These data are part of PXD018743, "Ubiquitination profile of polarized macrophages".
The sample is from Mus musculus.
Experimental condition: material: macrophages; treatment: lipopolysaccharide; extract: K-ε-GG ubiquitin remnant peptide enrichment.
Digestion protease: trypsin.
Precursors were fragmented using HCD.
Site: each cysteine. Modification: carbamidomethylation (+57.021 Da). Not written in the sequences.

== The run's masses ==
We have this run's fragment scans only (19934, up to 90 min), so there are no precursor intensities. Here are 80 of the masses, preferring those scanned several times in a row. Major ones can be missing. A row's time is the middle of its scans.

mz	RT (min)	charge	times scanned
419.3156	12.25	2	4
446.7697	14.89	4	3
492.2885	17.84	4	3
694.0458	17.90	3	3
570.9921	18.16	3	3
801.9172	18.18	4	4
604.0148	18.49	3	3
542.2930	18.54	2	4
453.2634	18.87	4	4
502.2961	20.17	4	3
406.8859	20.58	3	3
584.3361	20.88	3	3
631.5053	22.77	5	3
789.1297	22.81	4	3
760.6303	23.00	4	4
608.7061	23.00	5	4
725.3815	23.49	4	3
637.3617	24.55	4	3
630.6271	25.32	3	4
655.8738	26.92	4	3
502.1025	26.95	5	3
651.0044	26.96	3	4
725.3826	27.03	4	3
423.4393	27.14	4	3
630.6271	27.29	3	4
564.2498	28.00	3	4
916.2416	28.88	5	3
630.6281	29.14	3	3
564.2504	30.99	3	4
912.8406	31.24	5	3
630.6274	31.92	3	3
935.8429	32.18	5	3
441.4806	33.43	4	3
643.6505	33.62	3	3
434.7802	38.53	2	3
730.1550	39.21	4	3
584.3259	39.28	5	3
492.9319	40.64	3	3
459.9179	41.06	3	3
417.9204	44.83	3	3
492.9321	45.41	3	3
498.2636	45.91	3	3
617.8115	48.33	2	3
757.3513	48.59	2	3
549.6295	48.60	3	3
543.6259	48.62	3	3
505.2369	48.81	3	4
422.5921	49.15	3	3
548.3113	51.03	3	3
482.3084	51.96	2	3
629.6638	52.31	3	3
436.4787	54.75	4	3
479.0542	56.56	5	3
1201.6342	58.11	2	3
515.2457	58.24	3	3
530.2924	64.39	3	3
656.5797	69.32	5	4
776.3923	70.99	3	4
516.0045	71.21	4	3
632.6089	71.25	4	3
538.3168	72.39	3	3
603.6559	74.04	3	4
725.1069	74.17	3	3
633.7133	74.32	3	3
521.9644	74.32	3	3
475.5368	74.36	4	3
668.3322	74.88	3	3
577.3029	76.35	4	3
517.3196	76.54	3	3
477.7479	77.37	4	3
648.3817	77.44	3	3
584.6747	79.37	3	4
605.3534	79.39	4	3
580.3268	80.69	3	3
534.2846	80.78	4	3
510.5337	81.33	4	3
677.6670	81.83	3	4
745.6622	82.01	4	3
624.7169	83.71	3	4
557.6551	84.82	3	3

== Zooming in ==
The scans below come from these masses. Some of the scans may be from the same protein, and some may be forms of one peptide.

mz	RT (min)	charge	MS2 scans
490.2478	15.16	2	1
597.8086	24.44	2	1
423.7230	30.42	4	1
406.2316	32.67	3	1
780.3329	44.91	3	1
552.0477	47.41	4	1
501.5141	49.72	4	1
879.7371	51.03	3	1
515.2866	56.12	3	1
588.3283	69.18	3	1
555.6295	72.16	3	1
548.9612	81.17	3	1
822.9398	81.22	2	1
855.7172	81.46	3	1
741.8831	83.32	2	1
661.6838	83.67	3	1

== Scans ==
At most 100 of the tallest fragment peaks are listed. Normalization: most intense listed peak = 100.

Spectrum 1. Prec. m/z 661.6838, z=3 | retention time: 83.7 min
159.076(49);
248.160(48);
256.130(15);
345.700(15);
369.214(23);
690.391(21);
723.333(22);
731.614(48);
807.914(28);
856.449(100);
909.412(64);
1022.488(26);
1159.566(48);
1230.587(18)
Fragment ions: {"159.076": "b(2)", "248.160": "y(2)", "256.130": "PSA internal", "369.214": "b(4)", "723.333": "y(6)", "807.914": "y(14)++", "856.449": "y(15)++", "909.412": "y(7)", "1022.488": "y(8)", "1159.566": "y(9)", "1230.587": "y(10)"}
Suggested sequence: TGLPSALLAHIWSLCDTK
Confidence: confident, 99%
Source protein: Epidermal growth factor receptor substrate 15 (Eps15, P42567)

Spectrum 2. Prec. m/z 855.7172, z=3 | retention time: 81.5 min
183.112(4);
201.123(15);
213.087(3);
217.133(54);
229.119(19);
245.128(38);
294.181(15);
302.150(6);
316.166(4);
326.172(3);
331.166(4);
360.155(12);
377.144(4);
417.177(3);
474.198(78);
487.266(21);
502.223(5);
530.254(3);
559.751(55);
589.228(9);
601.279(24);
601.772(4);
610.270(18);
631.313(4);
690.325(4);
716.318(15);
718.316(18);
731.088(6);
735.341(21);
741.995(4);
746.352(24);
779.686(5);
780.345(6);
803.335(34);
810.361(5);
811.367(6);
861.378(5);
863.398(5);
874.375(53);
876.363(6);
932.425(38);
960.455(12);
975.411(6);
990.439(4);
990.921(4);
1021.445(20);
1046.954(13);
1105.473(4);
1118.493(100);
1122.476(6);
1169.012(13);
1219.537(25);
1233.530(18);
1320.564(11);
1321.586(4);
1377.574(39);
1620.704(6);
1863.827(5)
Fragment ions: {"201.123": "a(2)", "213.087": "DP internal", "217.133": "PF-CO internal", "229.119": "b(2)", "245.128": "PF internal", "294.181": "y(2)", "302.150": "PFG internal", "316.166": "PFA internal", "326.172": "b(3)", "360.155": "DPF internal", "377.144": "FGGD internal", "417.177": "DPFG internal", "474.198": "PFGGD internal", "487.266": "PFK[+114.0429] internal", "502.223": "y(8)-H2O++", "530.254": "b(5)", "559.751": "y(9)++", "601.279": "y(4)", "716.318": "y(5)", "803.335": "y(6)", "810.361": "y(13)++", "874.375": "y(7)", "932.425": "y(15)++", "1021.445": "y(8)", "1046.954": "y(18)++", "1118.493": "y(9)", "1169.012": "y(20)++", "1233.530": "y(10)", "1320.564": "y(11)", "1377.574": "y(12)", "1863.827": "y(15)"}
Suggested sequence: IDPFGGDPFK[+114.0429]GSDPFASDCFFK
Confidence: confident, 99%
Source protein: Epidermal growth factor receptor substrate 15 (Eps15, P42567)

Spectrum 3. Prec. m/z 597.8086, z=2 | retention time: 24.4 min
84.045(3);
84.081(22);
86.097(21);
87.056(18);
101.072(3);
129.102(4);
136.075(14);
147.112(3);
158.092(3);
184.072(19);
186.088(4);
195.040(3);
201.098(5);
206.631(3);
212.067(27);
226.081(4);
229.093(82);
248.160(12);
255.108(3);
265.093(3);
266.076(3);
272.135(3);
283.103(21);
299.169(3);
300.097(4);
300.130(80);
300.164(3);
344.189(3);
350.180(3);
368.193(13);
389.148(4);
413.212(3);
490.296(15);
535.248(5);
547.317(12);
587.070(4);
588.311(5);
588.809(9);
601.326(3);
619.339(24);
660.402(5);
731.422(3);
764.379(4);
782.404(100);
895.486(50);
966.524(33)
Fragment ions: {"84.045": "imm(E-H2O)", "84.081": "imm(K-NH3)", "86.097": "imm(L/I)", "87.056": "a(1)", "129.102": "y(1)-H2O", "136.075": "imm(Y)", "147.112": "y(1)", "158.092": "NA-CO internal", "186.088": "NA internal", "201.098": "a(2)", "212.067": "b(2)-NH3", "229.093": "b(2)", "248.160": "y(2)", "272.135": "a(3)", "283.103": "b(3)-NH3", "299.169": "NAI internal", "300.130": "b(3)", "344.189": "K[+114.0429]T internal", "413.212": "b(4)", "490.296": "y(3)", "535.248": "YEK[+114.0429] internal", "601.326": "y(4)-H2O", "619.339": "y(4)", "782.404": "y(5)", "895.486": "y(6)", "966.524": "y(7)"}
Suggested sequence: NNAIYEK[+114.0429]TK
Confidence: confident, 99%
Source protein: Transforming growth factor beta-1 proprotein (Tgfb1, P04202)

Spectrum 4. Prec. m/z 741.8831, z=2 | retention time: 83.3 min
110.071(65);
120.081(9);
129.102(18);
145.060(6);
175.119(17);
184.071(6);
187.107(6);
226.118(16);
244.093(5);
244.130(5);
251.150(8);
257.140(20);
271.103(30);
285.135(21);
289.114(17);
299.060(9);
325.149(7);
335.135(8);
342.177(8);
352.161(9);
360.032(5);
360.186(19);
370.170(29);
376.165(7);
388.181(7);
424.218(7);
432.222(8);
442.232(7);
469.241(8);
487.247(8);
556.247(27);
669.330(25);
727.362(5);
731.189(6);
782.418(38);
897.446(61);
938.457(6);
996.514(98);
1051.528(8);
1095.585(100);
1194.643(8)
Fragment ions: {"145.060": "b(2)", "175.119": "y(1)", "184.071": "b(3)-H2O", "187.107": "SV internal", "226.118": "GSV-H2O internal", "244.130": "GSV internal", "271.103": "b(4)-H2O", "289.114": "b(4)", "360.186": "a(5)", "370.170": "b(5)-H2O", "376.165": "y(2)-NH3", "388.181": "b(5)", "469.241": "b(6)-H2O", "487.247": "b(6)", "556.247": "y(3)", "669.330": "y(4)", "782.418": "y(5)", "897.446": "y(6)", "996.514": "y(7)", "1095.585": "y(8)", "1194.643": "y(9)"}
Suggested sequence: GSGSVVVDLLYW[+31.9898]R
Confidence: probable, 90%
Source protein: Isoform B of Reticulon-4 (Rtn4, Q99P72-5)

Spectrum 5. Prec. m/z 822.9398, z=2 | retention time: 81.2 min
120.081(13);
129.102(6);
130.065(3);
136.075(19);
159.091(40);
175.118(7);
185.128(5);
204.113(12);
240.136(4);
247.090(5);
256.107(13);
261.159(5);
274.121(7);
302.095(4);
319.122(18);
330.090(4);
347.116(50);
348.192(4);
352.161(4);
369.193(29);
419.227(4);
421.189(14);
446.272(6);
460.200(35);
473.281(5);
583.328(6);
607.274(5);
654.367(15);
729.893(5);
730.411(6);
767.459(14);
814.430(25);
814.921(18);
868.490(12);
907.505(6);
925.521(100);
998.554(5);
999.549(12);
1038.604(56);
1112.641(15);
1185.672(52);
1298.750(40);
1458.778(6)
Fragment ions: {"120.081": "imm(F)", "159.091": "imm(W)", "175.118": "y(1)", "261.159": "LF internal", "274.121": "CL internal", "319.122": "a(2)", "347.116": "b(2)", "421.189": "CLF internal", "446.272": "y(4)", "460.200": "b(3)", "583.328": "y(5)", "607.274": "b(4)", "654.367": "y(6)", "729.893": "y(13)++", "767.459": "y(7)", "814.430": "precursor-NH3++", "868.490": "y(8)", "907.505": "y(9)-H2O", "925.521": "y(9)", "1038.604": "y(10)", "1185.672": "y(11)", "1298.750": "y(12)", "1458.778": "y(13)"}
Suggested sequence: WCLFLGTLAHSLAR
Confidence: confident, 99%
Source protein: Alpha-N-acetylglucosaminidase (Naglu, O88325)
Looks chimeric with: LAYAIIQFLHGQLR/2 at m/z 821.97, with b(2) 185.128, b(3) 348.192, b(4) 419.227, y(4) 473.281, y(8) 998.554

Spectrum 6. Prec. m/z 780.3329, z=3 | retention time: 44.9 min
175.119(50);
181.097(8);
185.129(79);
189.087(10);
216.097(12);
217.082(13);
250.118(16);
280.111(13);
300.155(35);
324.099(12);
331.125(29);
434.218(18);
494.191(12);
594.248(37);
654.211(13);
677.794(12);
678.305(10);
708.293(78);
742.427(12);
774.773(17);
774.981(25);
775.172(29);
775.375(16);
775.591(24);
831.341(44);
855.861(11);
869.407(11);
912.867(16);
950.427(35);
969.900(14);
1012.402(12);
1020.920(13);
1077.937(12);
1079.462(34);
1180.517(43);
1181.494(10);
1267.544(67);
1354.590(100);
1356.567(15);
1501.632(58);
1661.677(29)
Fragment ions: {"175.119": "y(1)", "185.129": "b(2)", "189.087": "ST internal", "216.097": "TN internal", "217.082": "DT internal", "300.155": "b(3)", "324.099": "YC internal", "331.125": "DTN internal", "434.218": "y(3)", "594.248": "y(4)", "677.794": "y(10)++", "678.305": "b(6)", "708.293": "y(5)", "831.341": "y(12)++", "912.867": "y(13)++", "950.427": "y(6)", "969.900": "y(14)++", "1077.937": "y(16)++", "1079.462": "y(7)", "1180.517": "y(8)", "1267.544": "y(9)", "1354.590": "y(10)", "1501.632": "y(11)", "1661.677": "y(12)"}
Suggested sequence: ALDTNYCFSSTEK[+114.0429]NCCVR
Confidence: confident, 99%
Source protein: Transforming growth factor beta-1 proprotein (Tgfb1, P04202)

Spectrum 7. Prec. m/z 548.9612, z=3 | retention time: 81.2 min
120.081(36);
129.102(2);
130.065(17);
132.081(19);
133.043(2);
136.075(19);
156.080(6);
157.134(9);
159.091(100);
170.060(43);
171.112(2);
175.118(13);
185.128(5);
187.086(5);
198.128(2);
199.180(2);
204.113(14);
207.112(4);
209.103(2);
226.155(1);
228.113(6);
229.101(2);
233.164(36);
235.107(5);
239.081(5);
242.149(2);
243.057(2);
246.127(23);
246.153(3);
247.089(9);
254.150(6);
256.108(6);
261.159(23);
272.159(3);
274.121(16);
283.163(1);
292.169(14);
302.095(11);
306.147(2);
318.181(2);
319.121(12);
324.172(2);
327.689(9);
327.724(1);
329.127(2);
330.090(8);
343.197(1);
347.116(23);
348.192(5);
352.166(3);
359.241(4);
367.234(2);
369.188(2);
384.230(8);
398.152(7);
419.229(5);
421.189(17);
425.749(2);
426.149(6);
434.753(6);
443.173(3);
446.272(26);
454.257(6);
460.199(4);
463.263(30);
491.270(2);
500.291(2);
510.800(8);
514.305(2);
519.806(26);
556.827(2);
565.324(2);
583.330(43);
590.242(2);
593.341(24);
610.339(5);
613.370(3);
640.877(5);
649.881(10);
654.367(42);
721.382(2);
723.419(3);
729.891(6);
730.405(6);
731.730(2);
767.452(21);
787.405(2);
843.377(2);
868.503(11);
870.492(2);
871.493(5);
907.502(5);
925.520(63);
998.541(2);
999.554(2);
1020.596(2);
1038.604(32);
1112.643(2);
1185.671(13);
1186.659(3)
Same neutral mass as scan 5, at another charge and at about the same time. The peaks in common include that scan's y(5), y(6), y(7), y(8), y(9), y(10), y(11) and y(13)++.
Fragment ions: {"120.081": "imm(F)", "133.043": "imm(C(cam))", "159.091": "imm(W)", "171.112": "LG internal", "175.118": "y(1)", "209.103": "AH internal", "233.164": "LF-CO internal", "246.127": "CL-CO internal", "246.153": "y(2)", "254.150": "LGT-H2O internal", "261.159": "LF internal", "272.159": "LGT internal", "274.121": "CL internal", "283.163": "y(5)-H2O++", "292.169": "y(5)++", "318.181": "FLG internal", "319.121": "a(2)", "327.689": "y(6)++", "343.197": "GTLA internal", "347.116": "b(2)", "359.241": "y(3)", "384.230": "y(7)++", "421.189": "CLF internal", "425.749": "y(8)-H2O++", "434.753": "y(8)++", "446.272": "y(4)", "454.257": "y(9)-H2O++", "460.199": "b(3)", "463.263": "y(9)++", "510.800": "y(10)-H2O++", "519.806": "y(10)++", "565.324": "y(5)-H2O", "583.330": "y(5)", "593.341": "y(11)++", "640.877": "y(12)-H2O++", "649.881": "y(12)++", "654.367": "y(6)", "721.382": "y(13)-NH3++", "729.891": "y(13)++", "767.452": "y(7)", "868.503": "y(8)", "907.502": "y(9)-H2O", "925.520": "y(9)", "1020.596": "y(10)-H2O", "1038.604": "y(10)", "1185.671": "y(11)"}
Suggested sequence: WCLFLGTLAHSLAR
Confidence: confident, 99%
Source protein: Alpha-N-acetylglucosaminidase (Naglu, O88325)
Looks chimeric with: LAYAIIQFLHGQLR/3 at m/z 548.32, with b(2) 185.128, b(3) 348.192, b(4) 419.229, y(5) 610.339, y(7) 870.492

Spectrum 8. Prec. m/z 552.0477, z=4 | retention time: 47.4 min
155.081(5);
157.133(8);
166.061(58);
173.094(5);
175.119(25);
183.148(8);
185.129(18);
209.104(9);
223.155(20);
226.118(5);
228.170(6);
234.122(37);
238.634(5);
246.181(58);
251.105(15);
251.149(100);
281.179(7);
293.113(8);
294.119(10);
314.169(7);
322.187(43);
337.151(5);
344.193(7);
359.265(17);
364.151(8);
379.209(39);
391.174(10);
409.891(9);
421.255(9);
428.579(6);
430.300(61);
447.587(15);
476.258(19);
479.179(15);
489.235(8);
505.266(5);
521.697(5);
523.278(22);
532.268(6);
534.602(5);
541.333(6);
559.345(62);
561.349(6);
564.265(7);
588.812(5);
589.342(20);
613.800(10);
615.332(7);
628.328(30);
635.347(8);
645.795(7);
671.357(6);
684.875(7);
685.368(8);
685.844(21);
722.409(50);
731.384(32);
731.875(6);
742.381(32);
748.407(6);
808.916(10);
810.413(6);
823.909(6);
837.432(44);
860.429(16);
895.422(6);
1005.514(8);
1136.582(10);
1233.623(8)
Fragment ions: {"155.081": "GP internal", "157.133": "AI-CO internal", "185.129": "AI internal", "209.104": "HA internal", "223.155": "a(2)", "226.118": "AGP internal", "228.170": "y(2)-H2O", "238.634": "b(5)++", "246.181": "y(2)", "251.149": "b(2)", "293.113": "YE internal", "314.169": "EAI internal", "322.187": "b(3)", "344.193": "TK[+114.0429] internal", "359.265": "y(3)", "364.151": "YEA internal", "379.209": "b(4)", "430.300": "y(4)", "476.258": "b(5)", "479.179": "DYEA internal", "541.333": "y(5)-H2O", "559.345": "y(5)", "561.349": "a(6)", "589.342": "b(6)", "628.328": "b(11)++", "684.875": "b(12)++", "722.409": "y(6)", "742.381": "b(13)++", "748.407": "PITK[+114.0429]HG internal", "808.916": "y(13)++", "823.909": "b(14)++", "837.432": "y(7)", "1136.582": "y(10)"}
Suggested sequence: IHAGPITK[+114.0429]HGEIDYEAIVK
Confidence: confident, 99%
Source protein: 26S proteasome regulatory subunit 10B (Psmc6, P62334)

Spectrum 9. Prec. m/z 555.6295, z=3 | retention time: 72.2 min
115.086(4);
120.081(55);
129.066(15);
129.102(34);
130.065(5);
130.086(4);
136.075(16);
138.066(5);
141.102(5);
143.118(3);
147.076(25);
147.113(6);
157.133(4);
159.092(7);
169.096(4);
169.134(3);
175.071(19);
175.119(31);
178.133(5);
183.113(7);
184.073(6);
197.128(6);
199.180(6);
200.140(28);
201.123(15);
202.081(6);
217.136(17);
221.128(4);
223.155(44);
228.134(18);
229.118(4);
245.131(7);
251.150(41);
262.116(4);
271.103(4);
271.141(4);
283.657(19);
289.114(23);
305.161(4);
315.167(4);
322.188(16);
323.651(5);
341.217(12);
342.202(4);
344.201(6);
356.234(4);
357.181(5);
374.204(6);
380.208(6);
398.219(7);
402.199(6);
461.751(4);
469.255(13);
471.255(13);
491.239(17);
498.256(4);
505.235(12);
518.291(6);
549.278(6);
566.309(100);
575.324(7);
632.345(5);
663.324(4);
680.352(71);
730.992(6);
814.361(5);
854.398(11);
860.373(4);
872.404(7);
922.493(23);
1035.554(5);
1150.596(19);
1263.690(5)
Fragment ions: {"120.081": "imm(F)", "147.076": "a(2)", "175.071": "b(2)", "175.119": "y(1)", "184.073": "SN-H2O internal", "200.140": "NL-CO internal", "201.123": "LD-CO internal", "202.081": "SN internal", "217.136": "PF-CO internal", "228.134": "NL internal", "229.118": "LD internal", "245.131": "PF internal", "271.103": "b(3)-H2O", "283.657": "y(4)++", "289.114": "b(3)", "305.161": "y(2)-NH3", "315.167": "SNL internal", "322.188": "y(2)", "341.217": "NLL internal", "342.202": "LLD internal", "374.204": "a(4)", "402.199": "b(4)", "461.751": "y(6)++", "469.255": "y(3)", "471.255": "DLK[+114.0429] internal", "498.256": "b(5)-NH3", "518.291": "y(7)++", "549.278": "y(4)-NH3", "566.309": "y(4)", "632.345": "y(9)++", "663.324": "y(5)-NH3", "680.352": "y(5)", "922.493": "y(6)", "1150.596": "y(8)", "1263.690": "y(9)"}
Suggested sequence: SSNLLDLK[+114.0429]NPFFR
Confidence: confident, 99%
Source protein: Histone-arginine methyltransferase CARM1 (Carm1, Q9WVG6)

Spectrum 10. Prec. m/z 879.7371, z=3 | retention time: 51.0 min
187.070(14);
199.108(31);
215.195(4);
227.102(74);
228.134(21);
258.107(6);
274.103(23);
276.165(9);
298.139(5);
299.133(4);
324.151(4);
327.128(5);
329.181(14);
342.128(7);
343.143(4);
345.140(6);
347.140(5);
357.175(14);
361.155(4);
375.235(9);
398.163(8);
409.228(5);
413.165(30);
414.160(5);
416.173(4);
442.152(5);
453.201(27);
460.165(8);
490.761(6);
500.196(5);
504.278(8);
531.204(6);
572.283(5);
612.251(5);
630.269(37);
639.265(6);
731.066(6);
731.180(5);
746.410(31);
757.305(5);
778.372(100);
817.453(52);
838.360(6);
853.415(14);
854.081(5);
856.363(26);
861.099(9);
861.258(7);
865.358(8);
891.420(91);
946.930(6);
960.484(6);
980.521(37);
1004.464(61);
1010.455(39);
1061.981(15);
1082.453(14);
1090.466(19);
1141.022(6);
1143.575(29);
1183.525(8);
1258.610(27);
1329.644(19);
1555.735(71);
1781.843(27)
Fragment ions: {"187.070": "GE internal", "199.108": "PE-CO internal", "227.102": "PE internal", "228.134": "b(3)", "258.107": "AGE internal", "274.103": "GES internal", "276.165": "y(2)", "298.139": "PEA internal", "329.181": "a(4)", "342.128": "DPE internal", "345.140": "AGES internal", "357.175": "b(4)", "375.235": "y(3)", "409.228": "y(6)++", "413.165": "ADPE internal", "490.761": "y(7)++", "504.278": "y(4)", "572.283": "y(8)++", "612.251": "b(7)-H2O", "630.269": "b(7)", "639.265": "PEPEAD internal", "746.410": "y(5)", "778.372": "y(12)++", "817.453": "y(6)", "838.360": "b(9)-H2O", "856.363": "b(9)", "891.420": "y(14)++", "946.930": "y(15)-H2O++", "980.521": "y(7)", "1004.464": "y(16)++", "1061.981": "y(17)++", "1082.453": "b(11)", "1141.022": "y(19)++", "1143.575": "y(8)", "1258.610": "y(9)", "1329.644": "y(10)", "1555.735": "y(12)", "1781.843": "y(14)"}
Suggested sequence: VAGESADPEPEPEADYYAK[+114.0429]EVTR
Confidence: confident, 99%
Source protein: Transforming growth factor beta-1 proprotein (Tgfb1, P04202)

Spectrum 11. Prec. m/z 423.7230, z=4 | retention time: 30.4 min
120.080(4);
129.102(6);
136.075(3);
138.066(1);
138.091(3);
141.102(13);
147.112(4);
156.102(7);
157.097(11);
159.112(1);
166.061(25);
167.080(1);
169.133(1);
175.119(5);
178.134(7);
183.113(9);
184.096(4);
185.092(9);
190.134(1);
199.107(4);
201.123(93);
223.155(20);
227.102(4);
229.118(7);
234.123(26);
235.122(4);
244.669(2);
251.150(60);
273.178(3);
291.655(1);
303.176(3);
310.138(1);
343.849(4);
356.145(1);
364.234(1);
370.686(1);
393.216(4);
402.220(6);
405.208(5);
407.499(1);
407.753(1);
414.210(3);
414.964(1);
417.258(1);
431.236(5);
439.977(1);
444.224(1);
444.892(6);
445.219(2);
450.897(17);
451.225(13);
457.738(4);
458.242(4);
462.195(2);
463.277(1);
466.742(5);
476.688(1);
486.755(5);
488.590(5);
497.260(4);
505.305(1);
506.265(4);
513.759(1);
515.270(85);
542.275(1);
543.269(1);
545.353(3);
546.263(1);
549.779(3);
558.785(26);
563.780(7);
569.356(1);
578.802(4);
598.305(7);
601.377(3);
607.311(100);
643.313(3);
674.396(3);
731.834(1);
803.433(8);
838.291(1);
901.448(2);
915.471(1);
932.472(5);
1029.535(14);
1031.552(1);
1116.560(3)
Fragment ions: {"129.102": "y(1)-H2O", "147.112": "y(1)", "157.097": "PS-CO internal", "167.080": "PS-H2O internal", "185.092": "PS internal", "199.107": "PE-CO internal", "201.123": "a(2)", "223.155": "LH-CO internal", "227.102": "PE internal", "229.118": "b(2)", "251.150": "LH internal", "273.178": "y(3)++", "343.849": "y(7)+++", "356.145": "PEE internal", "364.234": "LLH internal", "393.216": "y(5)-H2O++", "402.220": "y(5)++", "405.208": "y(9)+++", "445.219": "b(8)++", "450.897": "y(10)+++", "457.738": "y(6)-H2O++", "458.242": "y(6)-H2O++ M+1", "466.742": "y(6)++", "488.590": "y(11)+++", "506.265": "y(7)-H2O++", "515.270": "y(7)++", "545.353": "y(3)", "549.779": "y(8)-H2O++", "558.785": "y(8)++", "598.305": "y(9)-H2O++", "607.311": "y(9)++", "674.396": "y(4)", "803.433": "y(5)", "932.472": "y(6)", "1029.535": "y(7)", "1116.560": "y(8)"}
Suggested sequence: DLLHPSPEEEK[+114.0429]RK
Confidence: probable, 95%
Competing matches: DLLHPSPEEEKRK[+114.0429] (unlikely, 5%)
Source protein: Small ribosomal subunit protein eS27 (Rps27, Q6ZWU9)

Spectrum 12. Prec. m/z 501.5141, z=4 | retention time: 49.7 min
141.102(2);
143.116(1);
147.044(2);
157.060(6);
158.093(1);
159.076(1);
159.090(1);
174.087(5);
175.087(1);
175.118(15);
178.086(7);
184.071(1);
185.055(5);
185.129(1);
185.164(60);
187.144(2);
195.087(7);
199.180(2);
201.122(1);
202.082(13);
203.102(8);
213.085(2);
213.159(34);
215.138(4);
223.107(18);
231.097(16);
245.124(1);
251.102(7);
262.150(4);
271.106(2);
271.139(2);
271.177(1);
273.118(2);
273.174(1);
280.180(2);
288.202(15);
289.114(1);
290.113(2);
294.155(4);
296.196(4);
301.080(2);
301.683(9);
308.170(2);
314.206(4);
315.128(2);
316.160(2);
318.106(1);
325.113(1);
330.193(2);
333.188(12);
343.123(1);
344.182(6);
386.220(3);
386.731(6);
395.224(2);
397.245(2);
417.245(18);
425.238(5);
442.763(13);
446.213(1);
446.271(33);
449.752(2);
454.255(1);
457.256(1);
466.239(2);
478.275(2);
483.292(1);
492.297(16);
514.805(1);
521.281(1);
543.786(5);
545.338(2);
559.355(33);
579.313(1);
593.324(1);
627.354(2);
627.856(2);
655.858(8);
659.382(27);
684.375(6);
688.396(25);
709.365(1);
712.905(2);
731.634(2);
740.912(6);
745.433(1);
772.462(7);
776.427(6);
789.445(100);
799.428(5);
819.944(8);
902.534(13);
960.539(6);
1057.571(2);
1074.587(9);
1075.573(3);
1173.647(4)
Fragment ions: {"158.093": "y(1)-NH3", "175.118": "y(1)", "223.107": "a(2)", "251.102": "b(2)", "271.177": "y(2)-NH3", "273.118": "NSA internal", "288.202": "y(2)", "289.114": "SNS internal", "294.155": "GHV internal", "308.170": "LGH internal", "330.193": "y(4)++", "386.731": "y(5)++", "417.245": "y(3)", "655.858": "y(10)++", "659.382": "y(4)", "684.375": "y(11)++", "740.912": "y(12)++", "772.462": "y(5)", "776.427": "y(13)++", "819.944": "y(14)++", "960.539": "y(7)", "1057.571": "y(8)-NH3", "1074.587": "y(8)", "1173.647": "y(9)"}
Suggested sequence: YSNSALGHVNSTIK[+114.0429]ELR
Confidence: confident, 99%
Source protein: Isoform B of Reticulon-4 (Rtn4, Q99P72-5) (or a close relative)
Looks chimeric with: VLTEIIASR/2 at m/z 501.30, with b(2) 213.159, y(2) 262.150, b(3) 314.206, y(3) 333.188, y(4) 446.271, y(5) 559.355, y(6) 688.396, y(7) 789.445

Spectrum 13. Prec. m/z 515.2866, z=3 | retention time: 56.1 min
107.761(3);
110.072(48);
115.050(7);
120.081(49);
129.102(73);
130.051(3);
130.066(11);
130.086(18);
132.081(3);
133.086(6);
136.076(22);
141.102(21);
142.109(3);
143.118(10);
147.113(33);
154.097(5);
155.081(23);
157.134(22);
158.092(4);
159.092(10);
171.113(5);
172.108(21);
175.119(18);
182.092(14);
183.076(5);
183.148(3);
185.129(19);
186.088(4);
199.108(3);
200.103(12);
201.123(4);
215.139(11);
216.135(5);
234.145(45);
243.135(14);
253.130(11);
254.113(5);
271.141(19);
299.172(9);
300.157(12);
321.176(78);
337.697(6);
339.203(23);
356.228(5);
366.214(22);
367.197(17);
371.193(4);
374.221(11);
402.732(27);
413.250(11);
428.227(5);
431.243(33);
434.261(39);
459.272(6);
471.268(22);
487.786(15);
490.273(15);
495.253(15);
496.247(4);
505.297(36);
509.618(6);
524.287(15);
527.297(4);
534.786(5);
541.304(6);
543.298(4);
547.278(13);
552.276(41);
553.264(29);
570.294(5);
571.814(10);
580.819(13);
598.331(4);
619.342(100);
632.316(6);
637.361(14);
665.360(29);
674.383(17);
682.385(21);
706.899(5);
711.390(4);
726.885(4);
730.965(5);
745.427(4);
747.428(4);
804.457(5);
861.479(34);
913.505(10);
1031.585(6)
Fragment ions: {"129.102": "y(1)-H2O", "130.086": "y(1)-NH3", "143.118": "GL-CO internal", "147.113": "y(1)", "157.134": "AL-CO internal", "158.092": "NA-CO internal", "171.113": "GL internal", "172.108": "a(2)", "182.092": "b(2)-H2O", "183.076": "b(2)-NH3", "185.129": "AL internal", "186.088": "NA internal", "200.103": "b(2)", "201.123": "LS internal", "215.139": "LE-CO internal", "216.135": "y(2)-H2O", "234.145": "y(2)", "243.135": "LE internal", "253.130": "b(3)-H2O", "254.113": "b(3)-NH3", "271.141": "b(3)", "299.172": "NAL internal", "300.157": "LEG internal", "321.176": "y(3)", "356.228": "LK[+114.0429] internal", "366.214": "b(4)-H2O", "367.197": "b(4)-NH3", "371.193": "ALEG internal", "413.250": "GLK[+114.0429] internal", "428.227": "K[+114.0429]NA internal", "431.243": "y(7)++", "434.261": "y(4)", "487.786": "y(8)++", "495.253": "b(5)-H2O", "505.297": "y(5)", "527.297": "GLK[+114.0429]N internal", "552.276": "b(6)-H2O", "553.264": "b(6)-NH3", "570.294": "b(6)", "571.814": "y(10)-H2O++", "580.819": "y(10)++", "619.342": "y(6)", "637.361": "y(11)++", "665.360": "b(7)-H2O", "861.479": "y(7)", "1031.585": "y(9)"}
Suggested sequence: QAALEGLK[+114.0429]NALSSK
Confidence: confident, 99%
Source protein: Interferon-related developmental regulator 1 (Ifrd1, P19182)

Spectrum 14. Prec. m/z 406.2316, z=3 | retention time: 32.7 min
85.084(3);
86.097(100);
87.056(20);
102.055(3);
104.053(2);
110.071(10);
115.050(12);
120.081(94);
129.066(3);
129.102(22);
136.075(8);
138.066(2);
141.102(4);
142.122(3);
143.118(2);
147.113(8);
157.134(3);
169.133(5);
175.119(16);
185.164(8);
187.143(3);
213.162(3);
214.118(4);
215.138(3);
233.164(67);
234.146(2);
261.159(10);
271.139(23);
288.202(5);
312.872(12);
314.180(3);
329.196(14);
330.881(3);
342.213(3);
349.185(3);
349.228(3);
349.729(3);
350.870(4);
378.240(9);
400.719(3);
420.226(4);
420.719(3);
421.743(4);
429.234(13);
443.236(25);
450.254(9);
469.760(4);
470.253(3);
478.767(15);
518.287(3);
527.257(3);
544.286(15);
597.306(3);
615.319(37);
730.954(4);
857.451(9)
Fragment ions: {"86.097": "imm(L/I)", "87.056": "imm(N)", "120.081": "imm(F)", "175.119": "y(1)", "185.164": "IV-CO internal", "213.162": "IV internal", "233.164": "a(2)", "261.159": "b(2)", "314.180": "K[+114.0429]A internal", "329.196": "y(3)", "342.213": "b(3)-H2O", "420.226": "y(7)-H2O++", "420.719": "y(7)-NH3++", "429.234": "y(7)++", "443.236": "y(4)", "469.760": "y(8)-H2O++", "470.253": "y(8)-NH3++", "478.767": "y(8)++", "527.257": "y(5)-NH3", "544.286": "y(5)", "597.306": "y(6)-H2O", "615.319": "y(6)", "857.451": "y(7)"}
Suggested sequence: FIVK[+114.0429]ATNGPR
Confidence: confident, 99%
Source protein: 26S proteasome regulatory subunit 10B (Psmc6, P62334)

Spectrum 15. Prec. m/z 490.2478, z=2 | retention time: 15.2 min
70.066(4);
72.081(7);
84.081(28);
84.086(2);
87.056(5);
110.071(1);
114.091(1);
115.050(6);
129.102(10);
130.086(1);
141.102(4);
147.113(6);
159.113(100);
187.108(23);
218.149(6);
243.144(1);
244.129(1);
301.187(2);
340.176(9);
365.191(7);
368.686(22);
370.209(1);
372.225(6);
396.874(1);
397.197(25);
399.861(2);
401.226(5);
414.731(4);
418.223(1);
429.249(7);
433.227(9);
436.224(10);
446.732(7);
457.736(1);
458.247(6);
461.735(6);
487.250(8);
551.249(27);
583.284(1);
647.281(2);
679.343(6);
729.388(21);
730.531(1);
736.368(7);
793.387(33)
Fragment ions: {"72.081": "imm(V)", "84.081": "imm(K-NH3)", "129.102": "y(1)-H2O", "130.086": "y(1)-NH3", "147.113": "y(1)", "159.113": "a(2)", "187.108": "b(2)", "218.149": "y(2)", "301.187": "y(3)-CH4SO", "372.225": "y(4)-CH4SO", "397.197": "y(6)++", "414.731": "y(7)-CH4SO++", "429.249": "b(3)", "436.224": "y(4)", "446.732": "y(7)++", "458.247": "precursor-CH4SO++", "487.250": "y(5)-CH4SO", "551.249": "y(5)", "729.388": "y(6)-CH4SO", "793.387": "y(6)"}
Suggested sequence: SVK[+114.0429]DAM[+15.9949]AK
Confidence: confident, 99%
Source protein: Isoform B of Reticulon-4 (Rtn4, Q99P72-5) (or a close relative)

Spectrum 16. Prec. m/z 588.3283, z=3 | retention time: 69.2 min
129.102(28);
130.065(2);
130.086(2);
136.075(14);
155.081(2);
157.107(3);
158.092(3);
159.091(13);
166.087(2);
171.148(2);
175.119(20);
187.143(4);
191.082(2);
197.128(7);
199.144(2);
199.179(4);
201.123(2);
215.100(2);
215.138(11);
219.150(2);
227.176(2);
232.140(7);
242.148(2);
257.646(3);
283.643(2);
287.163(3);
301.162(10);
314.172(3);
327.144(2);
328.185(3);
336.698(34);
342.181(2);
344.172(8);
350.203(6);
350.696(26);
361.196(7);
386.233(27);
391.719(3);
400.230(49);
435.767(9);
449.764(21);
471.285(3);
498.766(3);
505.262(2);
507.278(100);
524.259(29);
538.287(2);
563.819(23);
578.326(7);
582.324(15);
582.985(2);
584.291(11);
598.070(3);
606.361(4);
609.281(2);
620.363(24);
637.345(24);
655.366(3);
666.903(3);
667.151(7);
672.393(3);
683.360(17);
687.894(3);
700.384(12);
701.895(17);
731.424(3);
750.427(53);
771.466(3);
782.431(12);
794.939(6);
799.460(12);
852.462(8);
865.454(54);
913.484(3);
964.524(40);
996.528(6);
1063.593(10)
Fragment ions: {"136.075": "imm(Y)", "157.107": "b(2)++", "158.092": "y(1)-NH3", "159.091": "imm(W)", "171.148": "VV-CO internal", "175.119": "y(1)", "199.144": "VV internal", "199.179": "LL-CO internal", "215.100": "VD internal", "227.176": "LL internal", "257.646": "b(5)++", "301.162": "b(6)++", "314.172": "VVD internal", "328.185": "VDL internal", "342.181": "b(7)-NH3++", "344.172": "y(2)-NH3", "350.696": "b(7)++", "361.196": "y(2)", "391.719": "b(8)-NH3++", "400.230": "b(8)++", "449.764": "b(9)++", "498.766": "b(10)-NH3++", "505.262": "DLLY internal", "507.278": "b(10)++", "524.259": "y(3)", "563.819": "b(11)++", "582.324": "precursor-H2O+++", "584.291": "b(6)-NH3", "620.363": "b(12)++", "637.345": "y(4)", "672.393": "a(7)", "683.360": "b(7)-NH3", "700.384": "b(7)", "701.895": "b(13)++", "750.427": "y(5)", "782.431": "b(8)-NH3", "794.939": "b(14)++", "799.460": "b(8)", "865.454": "y(6)", "964.524": "y(7)", "996.528": "b(10)-NH3", "1063.593": "y(8)"}
Suggested sequence: RRGSGSVVVDLLYWR
Confidence: confident, 99%
Source protein: Isoform B of Reticulon-4 (Rtn4, Q99P72-5)

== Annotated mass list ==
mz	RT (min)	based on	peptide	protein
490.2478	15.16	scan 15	SVK[+114.0429]DAM[+15.9949]AK	Rtn4 (or a close relative)
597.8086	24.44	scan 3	NNAIYEK[+114.0429]TK	Tgfb1
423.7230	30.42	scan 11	DLLHPSPEEEK[+114.0429]RK (site uncertain)	Rps27
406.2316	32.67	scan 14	FIVK[+114.0429]ATNGPR	Psmc6
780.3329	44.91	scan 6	ALDTNYCFSSTEK[+114.0429]NCCVR	Tgfb1
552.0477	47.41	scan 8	IHAGPITK[+114.0429]HGEIDYEAIVK	Psmc6
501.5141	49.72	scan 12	YSNSALGHVNSTIK[+114.0429]ELR	Rtn4 (or a close relative)
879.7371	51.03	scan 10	VAGESADPEPEPEADYYAK[+114.0429]EVTR	Tgfb1
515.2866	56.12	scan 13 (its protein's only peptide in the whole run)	QAALEGLK[+114.0429]NALSSK	Ifrd1 (rests on one peptide)
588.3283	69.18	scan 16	RRGSGSVVVDLLYWR	Rtn4
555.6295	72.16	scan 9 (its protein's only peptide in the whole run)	SSNLLDLK[+114.0429]NPFFR	Carm1 (rests on one peptide)
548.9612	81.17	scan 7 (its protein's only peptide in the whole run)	WCLFLGTLAHSLAR	Naglu (rests on one peptide)
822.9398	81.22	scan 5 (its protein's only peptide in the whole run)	WCLFLGTLAHSLAR	Naglu (rests on one peptide)
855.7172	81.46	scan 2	IDPFGGDPFK[+114.0429]GSDPFASDCFFK	Eps15
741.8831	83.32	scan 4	GSGSVVVDLLYW[+31.9898]R	Rtn4
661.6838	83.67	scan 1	TGLPSALLAHIWSLCDTK	Eps15

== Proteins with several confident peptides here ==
- Scans 1 and 2: 2 peptides of Epidermal growth factor receptor substrate 15 (Eps15, P42567). These scans cover residues 255-272 and 639-660 of its 897 residues.
- Scans 3, 6 and 10: 3 peptides of Transforming growth factor beta-1 proprotein (Tgfb1, P04202). These scans cover residues 88-110, 117-125 and 279-296 of its 390 residues.
- Scans 4, 12, 15 and 16: 4 peptides of Isoform B of Reticulon-4 (Rtn4, Q99P72-5). These scans cover residues 162-176, 255-271 and 336-343 of its 356 residues. 2 of the peptides could also come from a close relative.
- Scans 8 and 14: 2 peptides of 26S proteasome regulatory subunit 10B (Psmc6, P62334). These scans cover residues 69-78 and 315-333 of its 389 residues.